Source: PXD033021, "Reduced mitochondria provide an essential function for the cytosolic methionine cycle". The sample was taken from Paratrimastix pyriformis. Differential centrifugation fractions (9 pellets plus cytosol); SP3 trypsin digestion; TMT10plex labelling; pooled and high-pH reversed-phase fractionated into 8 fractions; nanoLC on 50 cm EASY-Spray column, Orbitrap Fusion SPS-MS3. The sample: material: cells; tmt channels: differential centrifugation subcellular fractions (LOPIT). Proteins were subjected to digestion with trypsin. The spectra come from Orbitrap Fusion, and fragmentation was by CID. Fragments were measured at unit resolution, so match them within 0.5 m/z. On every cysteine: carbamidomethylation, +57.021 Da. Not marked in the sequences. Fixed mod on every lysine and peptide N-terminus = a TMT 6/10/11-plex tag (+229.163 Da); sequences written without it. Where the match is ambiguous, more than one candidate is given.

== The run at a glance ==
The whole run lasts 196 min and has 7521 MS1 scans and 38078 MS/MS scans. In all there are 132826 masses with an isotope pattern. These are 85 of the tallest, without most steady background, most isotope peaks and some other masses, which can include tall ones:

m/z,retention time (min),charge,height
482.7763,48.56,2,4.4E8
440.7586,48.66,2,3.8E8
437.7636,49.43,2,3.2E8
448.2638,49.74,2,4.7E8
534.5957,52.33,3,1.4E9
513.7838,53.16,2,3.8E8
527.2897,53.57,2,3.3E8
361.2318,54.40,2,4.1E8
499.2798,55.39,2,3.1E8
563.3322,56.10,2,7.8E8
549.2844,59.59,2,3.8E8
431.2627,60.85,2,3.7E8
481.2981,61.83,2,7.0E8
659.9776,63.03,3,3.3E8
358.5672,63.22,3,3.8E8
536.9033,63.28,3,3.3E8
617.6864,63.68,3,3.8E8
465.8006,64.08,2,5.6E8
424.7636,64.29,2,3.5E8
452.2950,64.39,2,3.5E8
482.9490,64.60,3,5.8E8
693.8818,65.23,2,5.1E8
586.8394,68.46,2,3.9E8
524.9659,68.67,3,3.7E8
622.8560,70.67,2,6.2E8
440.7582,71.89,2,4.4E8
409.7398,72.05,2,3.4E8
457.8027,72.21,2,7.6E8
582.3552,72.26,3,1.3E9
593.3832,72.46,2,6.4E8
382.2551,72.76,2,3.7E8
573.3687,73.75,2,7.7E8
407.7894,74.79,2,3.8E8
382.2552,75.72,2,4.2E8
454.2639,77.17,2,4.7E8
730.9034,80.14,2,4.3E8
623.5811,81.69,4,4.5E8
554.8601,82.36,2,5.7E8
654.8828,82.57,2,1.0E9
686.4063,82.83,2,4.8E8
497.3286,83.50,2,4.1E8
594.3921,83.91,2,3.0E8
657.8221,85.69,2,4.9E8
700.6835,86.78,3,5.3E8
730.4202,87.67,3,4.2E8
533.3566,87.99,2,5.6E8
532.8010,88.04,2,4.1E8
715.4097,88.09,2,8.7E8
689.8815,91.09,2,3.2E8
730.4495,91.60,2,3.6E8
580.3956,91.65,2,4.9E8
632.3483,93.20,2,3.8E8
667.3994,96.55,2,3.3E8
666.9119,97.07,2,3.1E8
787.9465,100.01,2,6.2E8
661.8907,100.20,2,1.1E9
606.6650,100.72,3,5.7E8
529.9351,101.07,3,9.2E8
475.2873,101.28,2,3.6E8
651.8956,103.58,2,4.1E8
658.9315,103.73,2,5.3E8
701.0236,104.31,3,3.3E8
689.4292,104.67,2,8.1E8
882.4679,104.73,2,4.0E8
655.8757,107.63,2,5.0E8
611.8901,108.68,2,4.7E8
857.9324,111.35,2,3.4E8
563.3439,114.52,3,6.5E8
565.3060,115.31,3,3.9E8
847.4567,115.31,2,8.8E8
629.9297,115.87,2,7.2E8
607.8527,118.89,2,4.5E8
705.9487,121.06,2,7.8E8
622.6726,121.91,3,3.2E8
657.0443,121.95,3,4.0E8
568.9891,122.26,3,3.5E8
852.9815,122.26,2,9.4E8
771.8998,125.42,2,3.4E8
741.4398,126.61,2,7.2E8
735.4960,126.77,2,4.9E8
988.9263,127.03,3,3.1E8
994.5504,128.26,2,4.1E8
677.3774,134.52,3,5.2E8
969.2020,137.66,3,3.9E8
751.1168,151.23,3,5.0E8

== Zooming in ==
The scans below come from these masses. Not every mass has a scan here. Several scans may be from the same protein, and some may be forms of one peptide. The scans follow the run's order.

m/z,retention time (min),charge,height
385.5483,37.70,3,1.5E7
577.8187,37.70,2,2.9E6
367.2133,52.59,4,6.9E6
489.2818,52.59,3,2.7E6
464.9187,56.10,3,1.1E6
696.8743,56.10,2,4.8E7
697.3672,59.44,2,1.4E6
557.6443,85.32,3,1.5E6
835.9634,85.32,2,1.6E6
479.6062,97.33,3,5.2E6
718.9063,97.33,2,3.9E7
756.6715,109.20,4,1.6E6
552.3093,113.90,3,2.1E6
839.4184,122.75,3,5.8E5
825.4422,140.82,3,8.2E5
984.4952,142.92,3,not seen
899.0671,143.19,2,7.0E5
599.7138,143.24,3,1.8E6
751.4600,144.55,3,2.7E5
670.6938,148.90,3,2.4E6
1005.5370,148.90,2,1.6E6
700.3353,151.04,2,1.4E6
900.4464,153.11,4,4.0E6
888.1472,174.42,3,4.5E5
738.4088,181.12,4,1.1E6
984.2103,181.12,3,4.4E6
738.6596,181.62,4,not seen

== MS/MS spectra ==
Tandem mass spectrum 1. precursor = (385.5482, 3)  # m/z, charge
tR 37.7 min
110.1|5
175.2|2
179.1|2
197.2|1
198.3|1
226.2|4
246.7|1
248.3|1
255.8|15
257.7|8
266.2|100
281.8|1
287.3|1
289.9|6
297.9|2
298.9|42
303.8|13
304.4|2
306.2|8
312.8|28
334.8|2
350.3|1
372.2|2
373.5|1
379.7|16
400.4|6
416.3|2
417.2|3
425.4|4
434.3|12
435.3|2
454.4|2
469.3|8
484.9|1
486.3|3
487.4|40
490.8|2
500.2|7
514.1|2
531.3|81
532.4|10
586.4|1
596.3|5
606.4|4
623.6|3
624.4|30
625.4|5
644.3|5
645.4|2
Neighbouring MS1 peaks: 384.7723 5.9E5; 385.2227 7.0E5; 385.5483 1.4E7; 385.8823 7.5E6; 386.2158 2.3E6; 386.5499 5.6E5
Candidate sequences: {"GISHPQMR": "near certain, 99%"}
Labelled peaks:
110.1  H immonium
175.2  y1
266.2  y4(2+)
303.8  b4-H2O(2+)
306.2  y2
312.8  b4(2+)
334.8  y5(2+)
379.7  precursor-H2O(3+)
400.4  b2
417.2  y3-NH3
425.4  b6(2+)
434.3  y3
435.3  y3 isotope
469.3  b3-H2O
487.4  b3
490.8  b7(2+)
531.3  y4
532.4  y4 isotope
606.4  b4-H2O
624.4  b4
625.4  b4 isotope

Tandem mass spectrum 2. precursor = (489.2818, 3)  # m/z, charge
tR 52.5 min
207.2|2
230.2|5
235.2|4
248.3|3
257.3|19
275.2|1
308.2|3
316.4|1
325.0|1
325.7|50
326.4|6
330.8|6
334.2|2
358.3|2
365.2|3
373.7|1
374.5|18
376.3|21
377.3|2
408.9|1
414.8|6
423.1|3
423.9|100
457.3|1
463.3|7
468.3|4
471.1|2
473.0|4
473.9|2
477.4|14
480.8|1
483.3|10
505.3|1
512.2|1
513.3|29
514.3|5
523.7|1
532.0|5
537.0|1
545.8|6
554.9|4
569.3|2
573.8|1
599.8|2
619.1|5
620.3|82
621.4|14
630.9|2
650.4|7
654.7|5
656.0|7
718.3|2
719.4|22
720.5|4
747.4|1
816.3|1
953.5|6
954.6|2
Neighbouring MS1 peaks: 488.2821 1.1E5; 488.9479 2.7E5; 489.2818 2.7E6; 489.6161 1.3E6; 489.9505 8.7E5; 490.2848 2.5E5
Candidate sequences: {"QFDVPHHK": "near certain, 99%"}
Labelled peaks:
257.3  y2(2+)
325.7  y3(2+)
374.5  y4(2+)
376.3  y1
377.3  y1 isotope
423.9  y5(2+)
468.3  b6-H2O(2+)
477.4  b6(2+) or a2
483.3  precursor-H2O(3+)
513.3  y2
514.3  y2 isotope
554.9  y7(2+)
620.3  b3
621.4  b3 isotope
650.4  y3
719.4  b4
720.5  b4 isotope
747.4  y4
953.5  b6
954.6  b6 isotope

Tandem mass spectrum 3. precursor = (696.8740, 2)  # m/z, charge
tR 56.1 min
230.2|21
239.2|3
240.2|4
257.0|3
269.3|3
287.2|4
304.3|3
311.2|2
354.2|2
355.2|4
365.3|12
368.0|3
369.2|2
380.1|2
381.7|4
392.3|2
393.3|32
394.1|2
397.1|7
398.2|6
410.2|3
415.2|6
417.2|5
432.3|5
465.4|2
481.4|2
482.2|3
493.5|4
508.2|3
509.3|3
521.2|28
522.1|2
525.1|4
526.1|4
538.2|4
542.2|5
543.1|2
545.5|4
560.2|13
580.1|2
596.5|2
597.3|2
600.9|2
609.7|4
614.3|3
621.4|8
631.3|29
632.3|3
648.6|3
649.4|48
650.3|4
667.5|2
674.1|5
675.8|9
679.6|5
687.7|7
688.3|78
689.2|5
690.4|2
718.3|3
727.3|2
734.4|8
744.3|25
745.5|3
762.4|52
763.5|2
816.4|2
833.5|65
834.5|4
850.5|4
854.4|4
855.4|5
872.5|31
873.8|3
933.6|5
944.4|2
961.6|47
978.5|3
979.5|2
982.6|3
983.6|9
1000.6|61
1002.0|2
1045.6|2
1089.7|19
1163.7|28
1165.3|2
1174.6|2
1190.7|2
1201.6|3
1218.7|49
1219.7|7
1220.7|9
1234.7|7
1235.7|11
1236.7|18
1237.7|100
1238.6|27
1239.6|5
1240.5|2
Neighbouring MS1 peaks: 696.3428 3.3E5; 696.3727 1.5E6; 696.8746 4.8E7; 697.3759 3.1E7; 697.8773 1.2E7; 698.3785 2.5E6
Candidate sequences: {"YQQLAQQER": "near certain, 99%"}
Labelled peaks:
287.2  y2-NH3
304.3  y2
365.3  a1
393.3  b1
394.1  b1 isotope
415.2  y3-NH3
432.3  y3
521.2  b2
522.1  b2 isotope
560.2  y4
614.3  y5-NH3
621.4  a3
631.3  y5 or b3-H2O
649.4  b3
650.3  b3 isotope
688.3  precursor-H2O(2+)
734.4  a4
744.3  y6
762.4  b4
763.5  b4 isotope
816.4  b5-NH3
833.5  b5
834.5  b5 isotope
854.4  y7-H2O
872.5  y7
961.6  b6
982.6  y8-H2O
983.6  y8-NH3
1000.6  y8
1089.7  b7
1201.6  b8-NH3
1218.7  b8
1219.7  b8 isotope

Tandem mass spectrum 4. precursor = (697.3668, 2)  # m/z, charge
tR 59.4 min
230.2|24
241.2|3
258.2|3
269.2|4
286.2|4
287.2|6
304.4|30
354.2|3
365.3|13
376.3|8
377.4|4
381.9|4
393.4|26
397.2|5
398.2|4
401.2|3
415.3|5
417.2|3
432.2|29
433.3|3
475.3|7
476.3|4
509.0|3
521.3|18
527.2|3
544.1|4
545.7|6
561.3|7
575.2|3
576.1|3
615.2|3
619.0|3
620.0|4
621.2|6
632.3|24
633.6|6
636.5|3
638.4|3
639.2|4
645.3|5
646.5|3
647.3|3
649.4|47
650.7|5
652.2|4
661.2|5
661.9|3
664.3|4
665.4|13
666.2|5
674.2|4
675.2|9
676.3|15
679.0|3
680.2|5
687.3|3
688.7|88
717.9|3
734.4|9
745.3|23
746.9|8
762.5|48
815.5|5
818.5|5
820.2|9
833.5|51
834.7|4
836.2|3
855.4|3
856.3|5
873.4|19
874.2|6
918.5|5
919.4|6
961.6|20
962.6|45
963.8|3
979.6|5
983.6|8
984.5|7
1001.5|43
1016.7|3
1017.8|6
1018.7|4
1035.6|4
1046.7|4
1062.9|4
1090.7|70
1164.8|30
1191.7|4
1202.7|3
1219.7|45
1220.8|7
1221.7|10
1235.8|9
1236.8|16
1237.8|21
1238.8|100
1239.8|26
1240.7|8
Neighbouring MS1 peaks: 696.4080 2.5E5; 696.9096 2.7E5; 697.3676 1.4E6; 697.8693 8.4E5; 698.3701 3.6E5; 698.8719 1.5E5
Relative to scan 3, this peptide measures about 0.99 Da heavier. Recurring here: that scan's b1, b2, b3, b4, b5, y2 and y3.
Candidate sequences: {"YQQLAQ[Deamidated]QER": "likely, 65%", "YQQLAQQ[Deamidated]ER": "long shot, 35%"}
The doubt is over which residue is modified.
Labelled peaks (best match):
286.2  y2-H2O
287.2  y2-NH3
304.4  y2
365.3  a1
393.4  b1
415.3  y3-NH3
432.2  y3
433.3  y3 isotope
521.3  b2
561.3  y4
632.3  y5 or b3-NH3
649.4  b3
688.7  precursor-H2O(2+)
734.4  a4
745.3  y6
762.5  b4
815.5  b5-H2O
833.5  b5
834.7  b5 isotope
855.4  y7-H2O
873.4  y7
874.2  y7 isotope
962.6  b6
963.8  b6 isotope
983.6  y8-H2O
1001.5  y8
1090.7  b7
1202.7  b8-NH3
1219.7  b8
1220.8  b8 isotope

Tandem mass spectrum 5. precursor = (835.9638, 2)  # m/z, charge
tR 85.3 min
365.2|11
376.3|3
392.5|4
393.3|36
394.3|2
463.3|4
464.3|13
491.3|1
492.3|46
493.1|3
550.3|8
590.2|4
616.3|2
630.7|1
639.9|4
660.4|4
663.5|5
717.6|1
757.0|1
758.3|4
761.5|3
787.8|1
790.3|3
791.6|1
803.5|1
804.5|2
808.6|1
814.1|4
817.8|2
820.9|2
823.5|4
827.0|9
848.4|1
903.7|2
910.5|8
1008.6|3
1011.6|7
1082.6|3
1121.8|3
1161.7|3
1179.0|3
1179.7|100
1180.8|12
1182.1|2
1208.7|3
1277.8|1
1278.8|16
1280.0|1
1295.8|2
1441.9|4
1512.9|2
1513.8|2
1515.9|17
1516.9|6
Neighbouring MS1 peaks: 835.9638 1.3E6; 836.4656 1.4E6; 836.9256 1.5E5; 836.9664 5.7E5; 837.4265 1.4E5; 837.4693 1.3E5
Candidate sequences: {"YVPATSCLSSK": "near certain, 99%"}
Labelled peaks:
365.2  a1
376.3  y1
393.3  b1
394.3  b1 isotope
463.3  y2
464.3  a2
492.3  b2
493.1  b2 isotope
550.3  y3
639.9  y10(2+)
660.4  b4
663.5  y4
761.5  b5
823.5  y5
827.0  precursor-H2O(2+)
910.5  y6
1008.6  b7
1011.6  y7
1082.6  y8
1121.8  b8
1161.7  y9-H2O
1179.7  y9
1180.8  y9 isotope
1208.7  b9
1278.8  y10
1295.8  b10

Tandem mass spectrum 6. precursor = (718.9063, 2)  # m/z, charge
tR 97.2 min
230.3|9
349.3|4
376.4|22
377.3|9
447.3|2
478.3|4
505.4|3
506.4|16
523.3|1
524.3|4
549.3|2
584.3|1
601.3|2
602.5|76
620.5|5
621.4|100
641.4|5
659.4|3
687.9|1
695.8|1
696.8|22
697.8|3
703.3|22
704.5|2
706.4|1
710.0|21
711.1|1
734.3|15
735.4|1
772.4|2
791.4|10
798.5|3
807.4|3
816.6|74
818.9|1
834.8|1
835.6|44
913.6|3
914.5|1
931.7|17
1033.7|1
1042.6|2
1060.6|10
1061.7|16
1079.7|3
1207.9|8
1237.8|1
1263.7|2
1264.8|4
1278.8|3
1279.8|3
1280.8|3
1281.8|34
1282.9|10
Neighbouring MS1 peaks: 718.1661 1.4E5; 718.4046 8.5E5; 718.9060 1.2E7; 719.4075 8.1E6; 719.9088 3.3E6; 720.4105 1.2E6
Candidate sequences: {"FEDLTPEK": "near certain, 99%"}
Labelled peaks:
349.3  a1
376.4  y1
377.3  b1
478.3  a2
505.4  y2
506.4  b2
602.5  y3
621.4  b3
703.3  y4
704.5  y4 isotope
710.0  precursor-H2O(2+)
734.3  b4
735.4  b4 isotope
798.5  y5-H2O
816.6  y5
835.6  b5
913.6  y6-H2O
931.7  y6
1042.6  y7-H2O
1060.6  y7
1061.7  b7

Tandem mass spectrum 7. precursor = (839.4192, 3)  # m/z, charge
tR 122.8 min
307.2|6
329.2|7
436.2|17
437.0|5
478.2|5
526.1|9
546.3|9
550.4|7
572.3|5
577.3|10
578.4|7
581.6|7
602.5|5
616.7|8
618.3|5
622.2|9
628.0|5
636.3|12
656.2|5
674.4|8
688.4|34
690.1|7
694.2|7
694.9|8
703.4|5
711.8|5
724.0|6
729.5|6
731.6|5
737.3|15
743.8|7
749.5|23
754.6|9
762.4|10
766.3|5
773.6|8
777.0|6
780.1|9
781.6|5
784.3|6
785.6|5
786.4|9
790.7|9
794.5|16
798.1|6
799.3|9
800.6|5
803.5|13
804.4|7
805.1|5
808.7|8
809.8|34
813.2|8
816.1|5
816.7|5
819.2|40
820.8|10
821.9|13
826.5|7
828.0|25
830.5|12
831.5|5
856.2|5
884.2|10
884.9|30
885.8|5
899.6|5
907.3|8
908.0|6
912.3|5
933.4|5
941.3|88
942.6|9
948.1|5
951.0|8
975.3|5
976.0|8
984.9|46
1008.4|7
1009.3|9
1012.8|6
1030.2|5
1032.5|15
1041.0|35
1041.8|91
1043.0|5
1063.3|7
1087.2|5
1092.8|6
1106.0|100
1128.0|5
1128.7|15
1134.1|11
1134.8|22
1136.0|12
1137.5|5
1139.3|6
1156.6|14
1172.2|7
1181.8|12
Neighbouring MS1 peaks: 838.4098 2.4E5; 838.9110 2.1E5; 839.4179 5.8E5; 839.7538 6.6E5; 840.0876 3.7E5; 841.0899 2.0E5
Candidate sequences: {"EVNFGTSGKEEMLSIEGCA": "near certain, 99%"}
Labelled peaks:
307.2  y3
436.2  y4
437.0  y4 isotope
572.3  b3
636.3  y6
749.5  y7
754.6  b10(2+)
777.0  y12(2+)
819.2  b11(2+)
820.8  y13(2+)
884.9  b12(2+)
899.6  y15(2+)
941.3  b13(2+)
984.9  b14(2+)
1009.3  y9
1030.2  y17(2+)
1041.0  b15(2+)
1106.0  b16(2+)
1134.1  b17(2+)

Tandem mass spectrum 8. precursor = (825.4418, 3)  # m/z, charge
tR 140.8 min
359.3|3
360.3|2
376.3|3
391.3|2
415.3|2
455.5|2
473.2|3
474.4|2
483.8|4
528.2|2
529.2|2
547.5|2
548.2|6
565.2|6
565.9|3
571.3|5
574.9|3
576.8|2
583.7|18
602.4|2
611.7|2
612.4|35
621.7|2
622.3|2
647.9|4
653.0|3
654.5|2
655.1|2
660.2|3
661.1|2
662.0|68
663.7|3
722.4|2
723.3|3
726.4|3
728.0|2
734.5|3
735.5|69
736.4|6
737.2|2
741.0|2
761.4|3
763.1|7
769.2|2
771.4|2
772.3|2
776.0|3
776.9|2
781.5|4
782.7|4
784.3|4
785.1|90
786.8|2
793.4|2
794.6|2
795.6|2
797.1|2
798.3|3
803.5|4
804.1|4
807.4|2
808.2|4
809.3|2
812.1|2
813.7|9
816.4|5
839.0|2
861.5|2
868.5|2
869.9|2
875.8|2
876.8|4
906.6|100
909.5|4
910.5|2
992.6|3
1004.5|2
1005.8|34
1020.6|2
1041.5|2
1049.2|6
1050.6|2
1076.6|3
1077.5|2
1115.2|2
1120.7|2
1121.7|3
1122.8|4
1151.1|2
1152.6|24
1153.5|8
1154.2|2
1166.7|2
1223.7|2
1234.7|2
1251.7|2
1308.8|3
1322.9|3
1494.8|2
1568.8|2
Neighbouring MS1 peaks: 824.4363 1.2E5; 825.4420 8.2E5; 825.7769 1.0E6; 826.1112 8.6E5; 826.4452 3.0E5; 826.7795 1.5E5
Candidate sequences: {"LVEPIQGEAGVFVPDDGYLAR": "near certain, 99%"}
Labelled peaks:
359.3  y3
571.3  b3
583.7  b9(2+)
612.4  b10(2+)
662.0  b11(2+)
735.5  b12(2+)
781.5  b5
785.1  b13(2+)
906.6  y8
909.5  b6
910.5  b6 isotope
1005.8  y9
1152.6  y10
1153.5  y10 isotope
1166.7  b9
1251.7  y11
1308.8  y12
1322.9  b11
1568.8  b13

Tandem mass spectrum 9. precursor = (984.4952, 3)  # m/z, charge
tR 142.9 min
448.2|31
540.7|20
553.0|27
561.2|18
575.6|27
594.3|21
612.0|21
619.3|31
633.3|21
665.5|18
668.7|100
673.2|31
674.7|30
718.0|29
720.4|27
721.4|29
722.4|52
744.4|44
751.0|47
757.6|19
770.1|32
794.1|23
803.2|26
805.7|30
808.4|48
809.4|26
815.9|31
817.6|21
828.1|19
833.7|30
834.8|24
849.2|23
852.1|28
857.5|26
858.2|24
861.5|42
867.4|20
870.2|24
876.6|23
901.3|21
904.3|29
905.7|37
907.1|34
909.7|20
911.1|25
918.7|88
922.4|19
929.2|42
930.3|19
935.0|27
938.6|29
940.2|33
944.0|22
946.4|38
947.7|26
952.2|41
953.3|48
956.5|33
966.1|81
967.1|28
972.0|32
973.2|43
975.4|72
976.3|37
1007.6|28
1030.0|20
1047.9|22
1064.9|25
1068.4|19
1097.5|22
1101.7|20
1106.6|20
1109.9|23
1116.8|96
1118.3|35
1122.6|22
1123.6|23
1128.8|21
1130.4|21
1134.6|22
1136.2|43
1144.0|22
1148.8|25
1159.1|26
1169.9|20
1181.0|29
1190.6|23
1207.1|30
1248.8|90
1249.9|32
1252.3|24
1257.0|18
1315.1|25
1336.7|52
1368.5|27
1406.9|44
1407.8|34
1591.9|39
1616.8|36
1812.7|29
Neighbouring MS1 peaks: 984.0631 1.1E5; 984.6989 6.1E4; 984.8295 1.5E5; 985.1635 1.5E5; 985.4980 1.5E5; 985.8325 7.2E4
Candidate sequences: {"QIMAALQMPEEGSPGDYWVQDK": "likely, 70%"}
Labelled peaks:
619.3  y3
673.2  b4
744.4  b5
805.7  y12(2+)
808.4  b13(2+)
857.5  b6
870.2  y13(2+)
876.6  b15-H2O(2+)
918.7  y14(2+)
1047.9  y16(2+)
1116.8  b8
1336.7  y9

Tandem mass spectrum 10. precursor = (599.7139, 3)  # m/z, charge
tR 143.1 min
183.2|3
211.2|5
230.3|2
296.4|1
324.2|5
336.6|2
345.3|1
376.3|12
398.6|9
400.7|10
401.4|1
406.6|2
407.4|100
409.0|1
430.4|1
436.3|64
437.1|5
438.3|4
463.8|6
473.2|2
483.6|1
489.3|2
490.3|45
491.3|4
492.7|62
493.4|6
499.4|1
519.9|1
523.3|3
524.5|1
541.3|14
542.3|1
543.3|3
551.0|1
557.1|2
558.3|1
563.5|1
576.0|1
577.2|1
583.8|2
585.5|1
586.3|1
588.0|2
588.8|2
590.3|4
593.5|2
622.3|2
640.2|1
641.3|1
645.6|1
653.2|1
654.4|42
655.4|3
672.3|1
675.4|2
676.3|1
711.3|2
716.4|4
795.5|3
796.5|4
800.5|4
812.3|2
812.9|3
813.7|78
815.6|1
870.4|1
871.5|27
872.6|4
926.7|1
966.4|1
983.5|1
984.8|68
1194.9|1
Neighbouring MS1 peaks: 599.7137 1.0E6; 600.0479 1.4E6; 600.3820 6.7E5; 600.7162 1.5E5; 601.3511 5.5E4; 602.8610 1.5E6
Candidate sequences: {"SLLEQALPLINK": "near certain, 99%"}
Labelled peaks:
376.3  y1
398.6  y5-H2O(2+)
400.7  b5(2+)
407.4  y5(2+)
436.3  b6(2+)
463.8  y6(2+)
490.3  y2
491.3  y2 isotope
492.7  b7(2+)
541.3  b8(2+)
543.3  b3
654.4  b10(2+)
716.4  y4
795.5  y5-H2O
796.5  y5-NH3
800.5  b5
813.7  y5
871.5  b6
872.6  b6 isotope
984.8  b7

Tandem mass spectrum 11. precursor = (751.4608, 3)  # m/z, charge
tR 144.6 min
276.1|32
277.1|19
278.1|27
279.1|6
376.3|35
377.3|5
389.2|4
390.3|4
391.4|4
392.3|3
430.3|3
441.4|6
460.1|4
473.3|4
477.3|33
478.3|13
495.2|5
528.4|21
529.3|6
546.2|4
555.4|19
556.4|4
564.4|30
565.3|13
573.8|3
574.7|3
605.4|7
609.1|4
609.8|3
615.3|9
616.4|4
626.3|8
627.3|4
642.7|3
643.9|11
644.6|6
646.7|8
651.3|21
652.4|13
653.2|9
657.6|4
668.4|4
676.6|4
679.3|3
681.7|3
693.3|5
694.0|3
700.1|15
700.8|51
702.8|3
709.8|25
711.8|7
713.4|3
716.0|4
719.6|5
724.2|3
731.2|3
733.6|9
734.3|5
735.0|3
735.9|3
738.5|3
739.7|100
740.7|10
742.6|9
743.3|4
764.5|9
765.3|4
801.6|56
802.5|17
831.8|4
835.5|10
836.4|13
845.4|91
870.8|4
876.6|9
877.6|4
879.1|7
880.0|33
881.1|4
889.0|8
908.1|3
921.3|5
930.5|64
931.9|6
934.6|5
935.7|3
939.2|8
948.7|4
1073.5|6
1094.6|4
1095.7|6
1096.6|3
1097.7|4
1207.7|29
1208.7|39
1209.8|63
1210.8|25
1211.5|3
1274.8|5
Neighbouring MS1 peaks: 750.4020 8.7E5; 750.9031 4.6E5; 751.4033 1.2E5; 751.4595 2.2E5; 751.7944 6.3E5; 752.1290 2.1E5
Candidate sequences: {"LLVPPPAASAASLALSSTK": "near certain, 98%"}
Labelled peaks:
376.3  y1
377.3  y1 isotope
477.3  y2
478.3  y2 isotope
555.4  b3
556.4  b3 isotope
564.4  y3
565.3  y3 isotope
643.9  b12-H2O(2+)
651.3  y4
668.4  y12(2+)
709.8  b13(2+)
764.5  y5
765.3  y5 isotope
801.6  b15(2+)
835.5  y6
845.4  b16(2+)
889.0  b17(2+)
948.7  y7

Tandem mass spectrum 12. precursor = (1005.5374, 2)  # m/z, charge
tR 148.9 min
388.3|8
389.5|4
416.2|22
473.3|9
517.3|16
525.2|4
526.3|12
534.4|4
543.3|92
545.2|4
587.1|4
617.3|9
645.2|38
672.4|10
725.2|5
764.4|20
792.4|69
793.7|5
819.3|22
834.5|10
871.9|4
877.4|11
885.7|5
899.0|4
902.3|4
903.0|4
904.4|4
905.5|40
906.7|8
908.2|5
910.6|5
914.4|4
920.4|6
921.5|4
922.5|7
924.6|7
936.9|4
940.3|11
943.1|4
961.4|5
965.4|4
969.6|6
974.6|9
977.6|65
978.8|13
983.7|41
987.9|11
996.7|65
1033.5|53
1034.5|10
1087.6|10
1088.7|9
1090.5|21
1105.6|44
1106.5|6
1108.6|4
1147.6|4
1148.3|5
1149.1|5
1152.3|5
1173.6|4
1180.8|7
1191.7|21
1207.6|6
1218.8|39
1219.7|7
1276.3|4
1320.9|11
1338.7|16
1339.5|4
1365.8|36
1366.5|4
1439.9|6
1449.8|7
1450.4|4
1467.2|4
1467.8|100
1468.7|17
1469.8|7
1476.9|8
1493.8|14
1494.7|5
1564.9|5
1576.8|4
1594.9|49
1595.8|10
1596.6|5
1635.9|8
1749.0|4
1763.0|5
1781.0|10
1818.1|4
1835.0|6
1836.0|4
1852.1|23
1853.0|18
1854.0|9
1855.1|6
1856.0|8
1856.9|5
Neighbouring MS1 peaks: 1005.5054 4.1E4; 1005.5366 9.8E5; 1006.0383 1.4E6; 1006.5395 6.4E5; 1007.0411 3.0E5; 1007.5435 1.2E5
Candidate sequences: {"WTQFLQGTFEPALSR": "near certain, 99%"}
Labelled peaks:
388.3  a1
416.2  b1
517.3  b2
526.3  y5-NH3
543.3  y5
617.3  a3
645.2  b3
672.4  y6
764.4  a4
792.4  b4
819.3  y7
877.4  a5
902.3  y8-H2O
905.5  b5
906.7  b5 isotope
920.4  y8
921.5  y8 isotope
977.6  y9
996.7  precursor-H2O(2+)
1033.5  b6
1034.5  b6 isotope
1087.6  y10-H2O
1088.7  y10-H2O isotope
1090.5  b7
1105.6  y10
1106.5  y10 isotope
1173.6  b8-H2O
1191.7  b8
1218.8  y11
1219.7  y11 isotope
1320.9  b9-H2O
1338.7  b9
1339.5  b9 isotope
1365.8  y12
1449.8  b10-H2O
1467.8  b10
1468.7  b10 isotope
1476.9  y13-NH3
1493.8  y13
1494.7  y13 isotope
1564.9  b11
1576.8  y14-H2O
1594.9  y14
1595.8  y14 isotope
1635.9  b12
1749.0  b13
1818.1  b14-H2O

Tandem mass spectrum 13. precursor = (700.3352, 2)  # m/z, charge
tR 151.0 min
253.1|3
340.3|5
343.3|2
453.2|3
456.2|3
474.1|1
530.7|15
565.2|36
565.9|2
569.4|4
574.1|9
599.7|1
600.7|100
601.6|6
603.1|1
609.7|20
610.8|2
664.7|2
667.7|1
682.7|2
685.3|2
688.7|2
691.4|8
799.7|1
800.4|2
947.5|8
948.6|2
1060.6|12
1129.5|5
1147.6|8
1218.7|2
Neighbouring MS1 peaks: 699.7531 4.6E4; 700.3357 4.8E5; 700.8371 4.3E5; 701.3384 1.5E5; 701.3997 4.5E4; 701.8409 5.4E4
Candidate sequences: {"EYYDFLSAY": "near certain, 99%"}
Labelled peaks:
253.1  y2
340.3  y3
453.2  y4
691.4  precursor-H2O(2+)
800.4  b4
947.5  b5
948.6  b5 isotope
1060.6  b6
1129.5  b7-H2O
1147.6  b7
1218.7  b8

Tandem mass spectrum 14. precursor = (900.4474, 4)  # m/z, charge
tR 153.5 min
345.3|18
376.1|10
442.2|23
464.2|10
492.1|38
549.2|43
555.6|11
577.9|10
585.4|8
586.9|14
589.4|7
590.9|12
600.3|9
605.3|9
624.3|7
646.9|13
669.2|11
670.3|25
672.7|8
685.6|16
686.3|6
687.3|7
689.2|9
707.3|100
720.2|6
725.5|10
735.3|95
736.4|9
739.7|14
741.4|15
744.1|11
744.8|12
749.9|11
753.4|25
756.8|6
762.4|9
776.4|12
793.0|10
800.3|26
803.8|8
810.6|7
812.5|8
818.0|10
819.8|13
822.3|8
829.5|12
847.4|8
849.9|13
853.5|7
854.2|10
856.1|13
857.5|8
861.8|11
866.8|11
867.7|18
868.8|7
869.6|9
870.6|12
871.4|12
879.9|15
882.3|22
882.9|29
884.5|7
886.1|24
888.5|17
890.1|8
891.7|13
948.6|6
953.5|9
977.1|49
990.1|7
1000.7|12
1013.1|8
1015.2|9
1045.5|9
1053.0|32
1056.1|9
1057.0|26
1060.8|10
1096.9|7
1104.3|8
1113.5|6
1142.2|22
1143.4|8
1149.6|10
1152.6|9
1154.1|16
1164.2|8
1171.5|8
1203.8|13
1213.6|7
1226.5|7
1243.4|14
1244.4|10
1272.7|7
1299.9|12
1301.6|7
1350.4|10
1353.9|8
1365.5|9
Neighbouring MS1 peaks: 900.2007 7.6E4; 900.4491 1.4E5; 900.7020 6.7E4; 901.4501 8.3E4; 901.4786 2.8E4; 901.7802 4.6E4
Candidate sequences: {"QSGANLVLCQWGFDDEAN[Deamidated]HLLMQADLPAVR": "toss-up, 55%", "QSGANLVLCQ[Deamidated]WGFDDEANHLLMQADLPAVR": "long shot, 35%"}
The doubt is over which residue is modified.
Labelled peaks (best match):
442.2  y4
670.3  y6
687.3  b5
741.4  y7
800.3  b6
1057.0  y19(2+)
1113.5  y10
1226.5  y11
1243.4  b20(2+)
1272.7  a10

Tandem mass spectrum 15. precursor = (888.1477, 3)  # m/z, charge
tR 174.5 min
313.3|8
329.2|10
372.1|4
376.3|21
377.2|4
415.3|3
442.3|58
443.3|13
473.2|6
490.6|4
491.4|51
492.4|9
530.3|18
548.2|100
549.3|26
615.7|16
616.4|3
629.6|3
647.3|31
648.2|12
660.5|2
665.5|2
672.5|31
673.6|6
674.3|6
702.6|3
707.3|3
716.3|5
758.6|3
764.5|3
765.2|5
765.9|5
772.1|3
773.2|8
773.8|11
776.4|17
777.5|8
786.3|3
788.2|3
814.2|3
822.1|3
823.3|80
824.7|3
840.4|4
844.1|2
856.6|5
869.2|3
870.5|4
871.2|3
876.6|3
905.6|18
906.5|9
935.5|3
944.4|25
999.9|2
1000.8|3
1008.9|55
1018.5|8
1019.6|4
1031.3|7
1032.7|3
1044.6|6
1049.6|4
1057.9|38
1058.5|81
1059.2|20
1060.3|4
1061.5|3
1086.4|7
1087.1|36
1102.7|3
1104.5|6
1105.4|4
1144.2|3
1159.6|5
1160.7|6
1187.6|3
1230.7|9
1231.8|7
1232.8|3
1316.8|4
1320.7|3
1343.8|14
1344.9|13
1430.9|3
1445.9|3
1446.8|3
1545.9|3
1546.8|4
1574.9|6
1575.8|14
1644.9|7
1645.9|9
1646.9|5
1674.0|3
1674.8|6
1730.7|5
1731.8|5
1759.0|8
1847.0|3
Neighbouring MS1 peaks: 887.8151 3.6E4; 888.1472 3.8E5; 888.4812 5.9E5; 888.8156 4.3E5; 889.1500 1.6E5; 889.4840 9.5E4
Candidate sequences: {"VIPYN[Deamidated]DVQALSDVLEEVGDK": "likely, 65%", "VIPYNDVQ[Deamidated]ALSDVLEEVGDK": "long shot, 25%"}
The doubt is over which residue is modified.
Labelled peaks (best match):
329.2  b1
376.3  y1
377.2  y1 isotope
442.3  b2
443.3  b2 isotope
473.2  y2-H2O
491.4  y2
492.4  y2 isotope
530.3  y3-H2O
548.2  y3
549.3  y3 isotope
615.7  b9(2+)
647.3  y4
648.2  y4 isotope
660.5  y10(2+)
672.5  b10(2+)
773.8  b12(2+)
776.4  y5
777.5  y5 isotope
823.3  b13(2+)
905.6  y6
906.5  y6 isotope
944.4  b15(2+)
1008.9  b16(2+)
1018.5  y7
1019.6  y7 isotope
1058.5  b17(2+)
1144.2  b19(2+)
1159.6  b8
1230.7  b9
1231.8  b9 isotope
1343.8  b10
1344.9  b10 isotope
1430.9  b11
1545.9  b12
1644.9  b13

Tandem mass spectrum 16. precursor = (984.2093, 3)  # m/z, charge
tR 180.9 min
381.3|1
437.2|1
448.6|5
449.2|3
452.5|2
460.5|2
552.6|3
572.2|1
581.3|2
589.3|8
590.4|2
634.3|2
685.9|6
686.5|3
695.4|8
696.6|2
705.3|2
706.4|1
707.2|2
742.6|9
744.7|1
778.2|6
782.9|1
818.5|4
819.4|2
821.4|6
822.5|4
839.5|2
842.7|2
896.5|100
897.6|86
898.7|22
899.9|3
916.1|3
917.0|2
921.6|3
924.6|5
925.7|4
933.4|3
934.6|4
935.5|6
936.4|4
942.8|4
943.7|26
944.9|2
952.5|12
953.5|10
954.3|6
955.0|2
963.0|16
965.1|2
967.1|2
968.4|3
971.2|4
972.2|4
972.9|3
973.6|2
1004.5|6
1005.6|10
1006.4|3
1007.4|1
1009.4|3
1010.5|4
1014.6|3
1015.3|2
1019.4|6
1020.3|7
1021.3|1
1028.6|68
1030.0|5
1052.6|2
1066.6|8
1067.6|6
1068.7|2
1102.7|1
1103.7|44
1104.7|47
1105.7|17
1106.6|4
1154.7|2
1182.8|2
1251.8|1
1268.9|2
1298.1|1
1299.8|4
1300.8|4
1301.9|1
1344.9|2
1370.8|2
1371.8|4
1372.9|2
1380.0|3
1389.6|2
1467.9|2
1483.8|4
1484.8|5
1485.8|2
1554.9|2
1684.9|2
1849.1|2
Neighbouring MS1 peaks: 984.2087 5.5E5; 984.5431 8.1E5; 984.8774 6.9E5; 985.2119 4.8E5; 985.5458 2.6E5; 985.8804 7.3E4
Candidate sequences: {"AFADALDAVPVALAENSGLPPIETLAR": "near certain, 98%"}
Labelled peaks:
589.3  y5
590.4  y5 isotope
634.3  b4
705.3  b5
706.4  b5 isotope
742.6  b13(2+)
818.5  b6
819.4  b6 isotope
896.5  y8
924.6  y18(2+)
933.4  b7
1004.5  b8
1066.6  y10
1067.6  y10 isotope
1103.7  b9
1299.8  b11
1300.8  b11 isotope
1483.8  b13
1554.9  b14

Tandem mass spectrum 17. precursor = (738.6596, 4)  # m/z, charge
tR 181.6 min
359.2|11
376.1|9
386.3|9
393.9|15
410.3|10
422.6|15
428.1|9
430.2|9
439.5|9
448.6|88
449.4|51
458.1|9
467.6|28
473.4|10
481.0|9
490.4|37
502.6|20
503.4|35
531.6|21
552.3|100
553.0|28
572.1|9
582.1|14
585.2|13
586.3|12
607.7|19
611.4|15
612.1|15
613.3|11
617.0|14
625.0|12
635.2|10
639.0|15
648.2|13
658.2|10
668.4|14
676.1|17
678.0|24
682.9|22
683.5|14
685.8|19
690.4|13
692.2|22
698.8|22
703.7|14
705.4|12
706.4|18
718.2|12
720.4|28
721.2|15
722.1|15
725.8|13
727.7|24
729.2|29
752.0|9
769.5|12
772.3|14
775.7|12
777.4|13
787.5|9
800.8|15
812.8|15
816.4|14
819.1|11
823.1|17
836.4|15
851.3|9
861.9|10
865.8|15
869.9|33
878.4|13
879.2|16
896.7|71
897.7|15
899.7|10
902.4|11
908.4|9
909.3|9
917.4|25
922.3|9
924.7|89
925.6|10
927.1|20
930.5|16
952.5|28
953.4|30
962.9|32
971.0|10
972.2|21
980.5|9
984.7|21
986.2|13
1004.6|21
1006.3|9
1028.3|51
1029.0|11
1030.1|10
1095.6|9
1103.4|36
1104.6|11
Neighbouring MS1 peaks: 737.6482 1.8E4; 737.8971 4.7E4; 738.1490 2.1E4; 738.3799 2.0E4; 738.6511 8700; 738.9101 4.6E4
Candidate sequences: {"AFADALDAVPVALAENSGLPPIETLAR with an M+1 precursor": "likely, 65%"}
Labelled peaks:
448.6  b2
705.4  b5
896.7  y8
897.7  y8 isotope
899.7  b16(2+)
924.7  y18(2+)
962.9  b18-H2O(2+)
1004.6  b8
1028.3  b19(2+)

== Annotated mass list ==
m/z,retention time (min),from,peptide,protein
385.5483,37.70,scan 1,GISHPQMR,T-complex protein 1 subunit epsilon (A0ABQ8UUH6)
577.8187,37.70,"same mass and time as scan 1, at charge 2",GISHPQMR,T-complex protein 1 subunit epsilon (A0ABQ8UUH6)
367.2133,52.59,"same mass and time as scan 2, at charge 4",QFDVPHHK,Ornithine aminotransferase (A0ABQ8URU6)
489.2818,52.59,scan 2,QFDVPHHK,Ornithine aminotransferase (A0ABQ8URU6)
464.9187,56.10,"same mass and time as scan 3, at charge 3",YQQLAQQER,T-complex protein 1 subunit epsilon (A0ABQ8UUH6)
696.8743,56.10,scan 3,YQQLAQQER,T-complex protein 1 subunit epsilon (A0ABQ8UUH6)
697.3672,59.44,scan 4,YQQLAQ[Deamidated]QER (site uncertain),T-complex protein 1 subunit epsilon (A0ABQ8UUH6)
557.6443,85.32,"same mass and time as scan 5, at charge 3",YVPATSCLSSK,T-complex protein 1 subunit epsilon (A0ABQ8UUH6)
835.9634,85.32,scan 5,YVPATSCLSSK,T-complex protein 1 subunit epsilon (A0ABQ8UUH6)
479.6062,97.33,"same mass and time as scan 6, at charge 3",FEDLTPEK,T-complex protein 1 subunit epsilon (A0ABQ8UUH6)
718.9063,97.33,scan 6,FEDLTPEK,T-complex protein 1 subunit epsilon (A0ABQ8UUH6)
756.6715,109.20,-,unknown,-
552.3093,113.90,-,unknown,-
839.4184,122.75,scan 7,EVNFGTSGKEEMLSIEGCA,T-complex protein 1 subunit epsilon (A0ABQ8UUH6)
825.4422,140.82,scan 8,LVEPIQGEAGVFVPDDGYLAR,Ornithine aminotransferase (A0ABQ8URU6)
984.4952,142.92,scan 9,QIMAALQMPEEGSPGDYWVQDK (uncertain),"Dynein heavy chain 1 (A0ABQ8UPG8), if the peptide is right"
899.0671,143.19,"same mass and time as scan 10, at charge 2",SLLEQALPLINK,T-complex protein 1 subunit epsilon (A0ABQ8UUH6)
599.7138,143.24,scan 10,SLLEQALPLINK,T-complex protein 1 subunit epsilon (A0ABQ8UUH6)
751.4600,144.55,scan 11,LLVPPPAASAASLALSSTK,Dynein heavy chain 1 (A0ABQ8UPG8)
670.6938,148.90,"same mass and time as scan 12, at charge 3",WTQFLQGTFEPALSR,ELMO domain-containing protein (A0ABQ8UQY5)
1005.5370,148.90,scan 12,WTQFLQGTFEPALSR,ELMO domain-containing protein (A0ABQ8UQY5)
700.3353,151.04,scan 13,EYYDFLSAY,Ornithine aminotransferase (A0ABQ8URU6)
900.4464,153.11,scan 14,QSGANLVLCQWGFDDEAN[Deamidated]HLLMQADLPAVR (site uncertain),T-complex protein 1 subunit epsilon (A0ABQ8UUH6)
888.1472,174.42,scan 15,VIPYN[Deamidated]DVQALSDVLEEVGDK (site uncertain),Ornithine aminotransferase (A0ABQ8URU6)
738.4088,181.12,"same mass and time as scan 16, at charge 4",AFADALDAVPVALAENSGLPPIETLAR,T-complex protein 1 subunit epsilon (A0ABQ8UUH6)
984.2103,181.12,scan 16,AFADALDAVPVALAENSGLPPIETLAR,T-complex protein 1 subunit epsilon (A0ABQ8UUH6)
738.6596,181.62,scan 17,AFADALDAVPVALAENSGLPPIETLAR with an M+1 precursor (uncertain),"T-complex protein 1 subunit epsilon (A0ABQ8UUH6), if the peptide is right"

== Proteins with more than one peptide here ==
- Scans 1, 3, 4, 5, 6, 7, 10, 14 and 16: 8 peptides of T-complex protein 1 subunit epsilon (PAPYR_797, A0ABQ8UUH6). These scans cover residues 115-126, 166-176, 233-240, 274-282, 294-323, 345-352, 361-379 and 451-477 of its 543 residues. Scan 17 may belong here too.
- Scans 2, 8, 13 and 15: 4 peptides of Ornithine aminotransferase (PAPYR_2291, A0ABQ8URU6). These scans cover residues 10-17, 58-66, 187-206 and 211-231 of its 435 residues.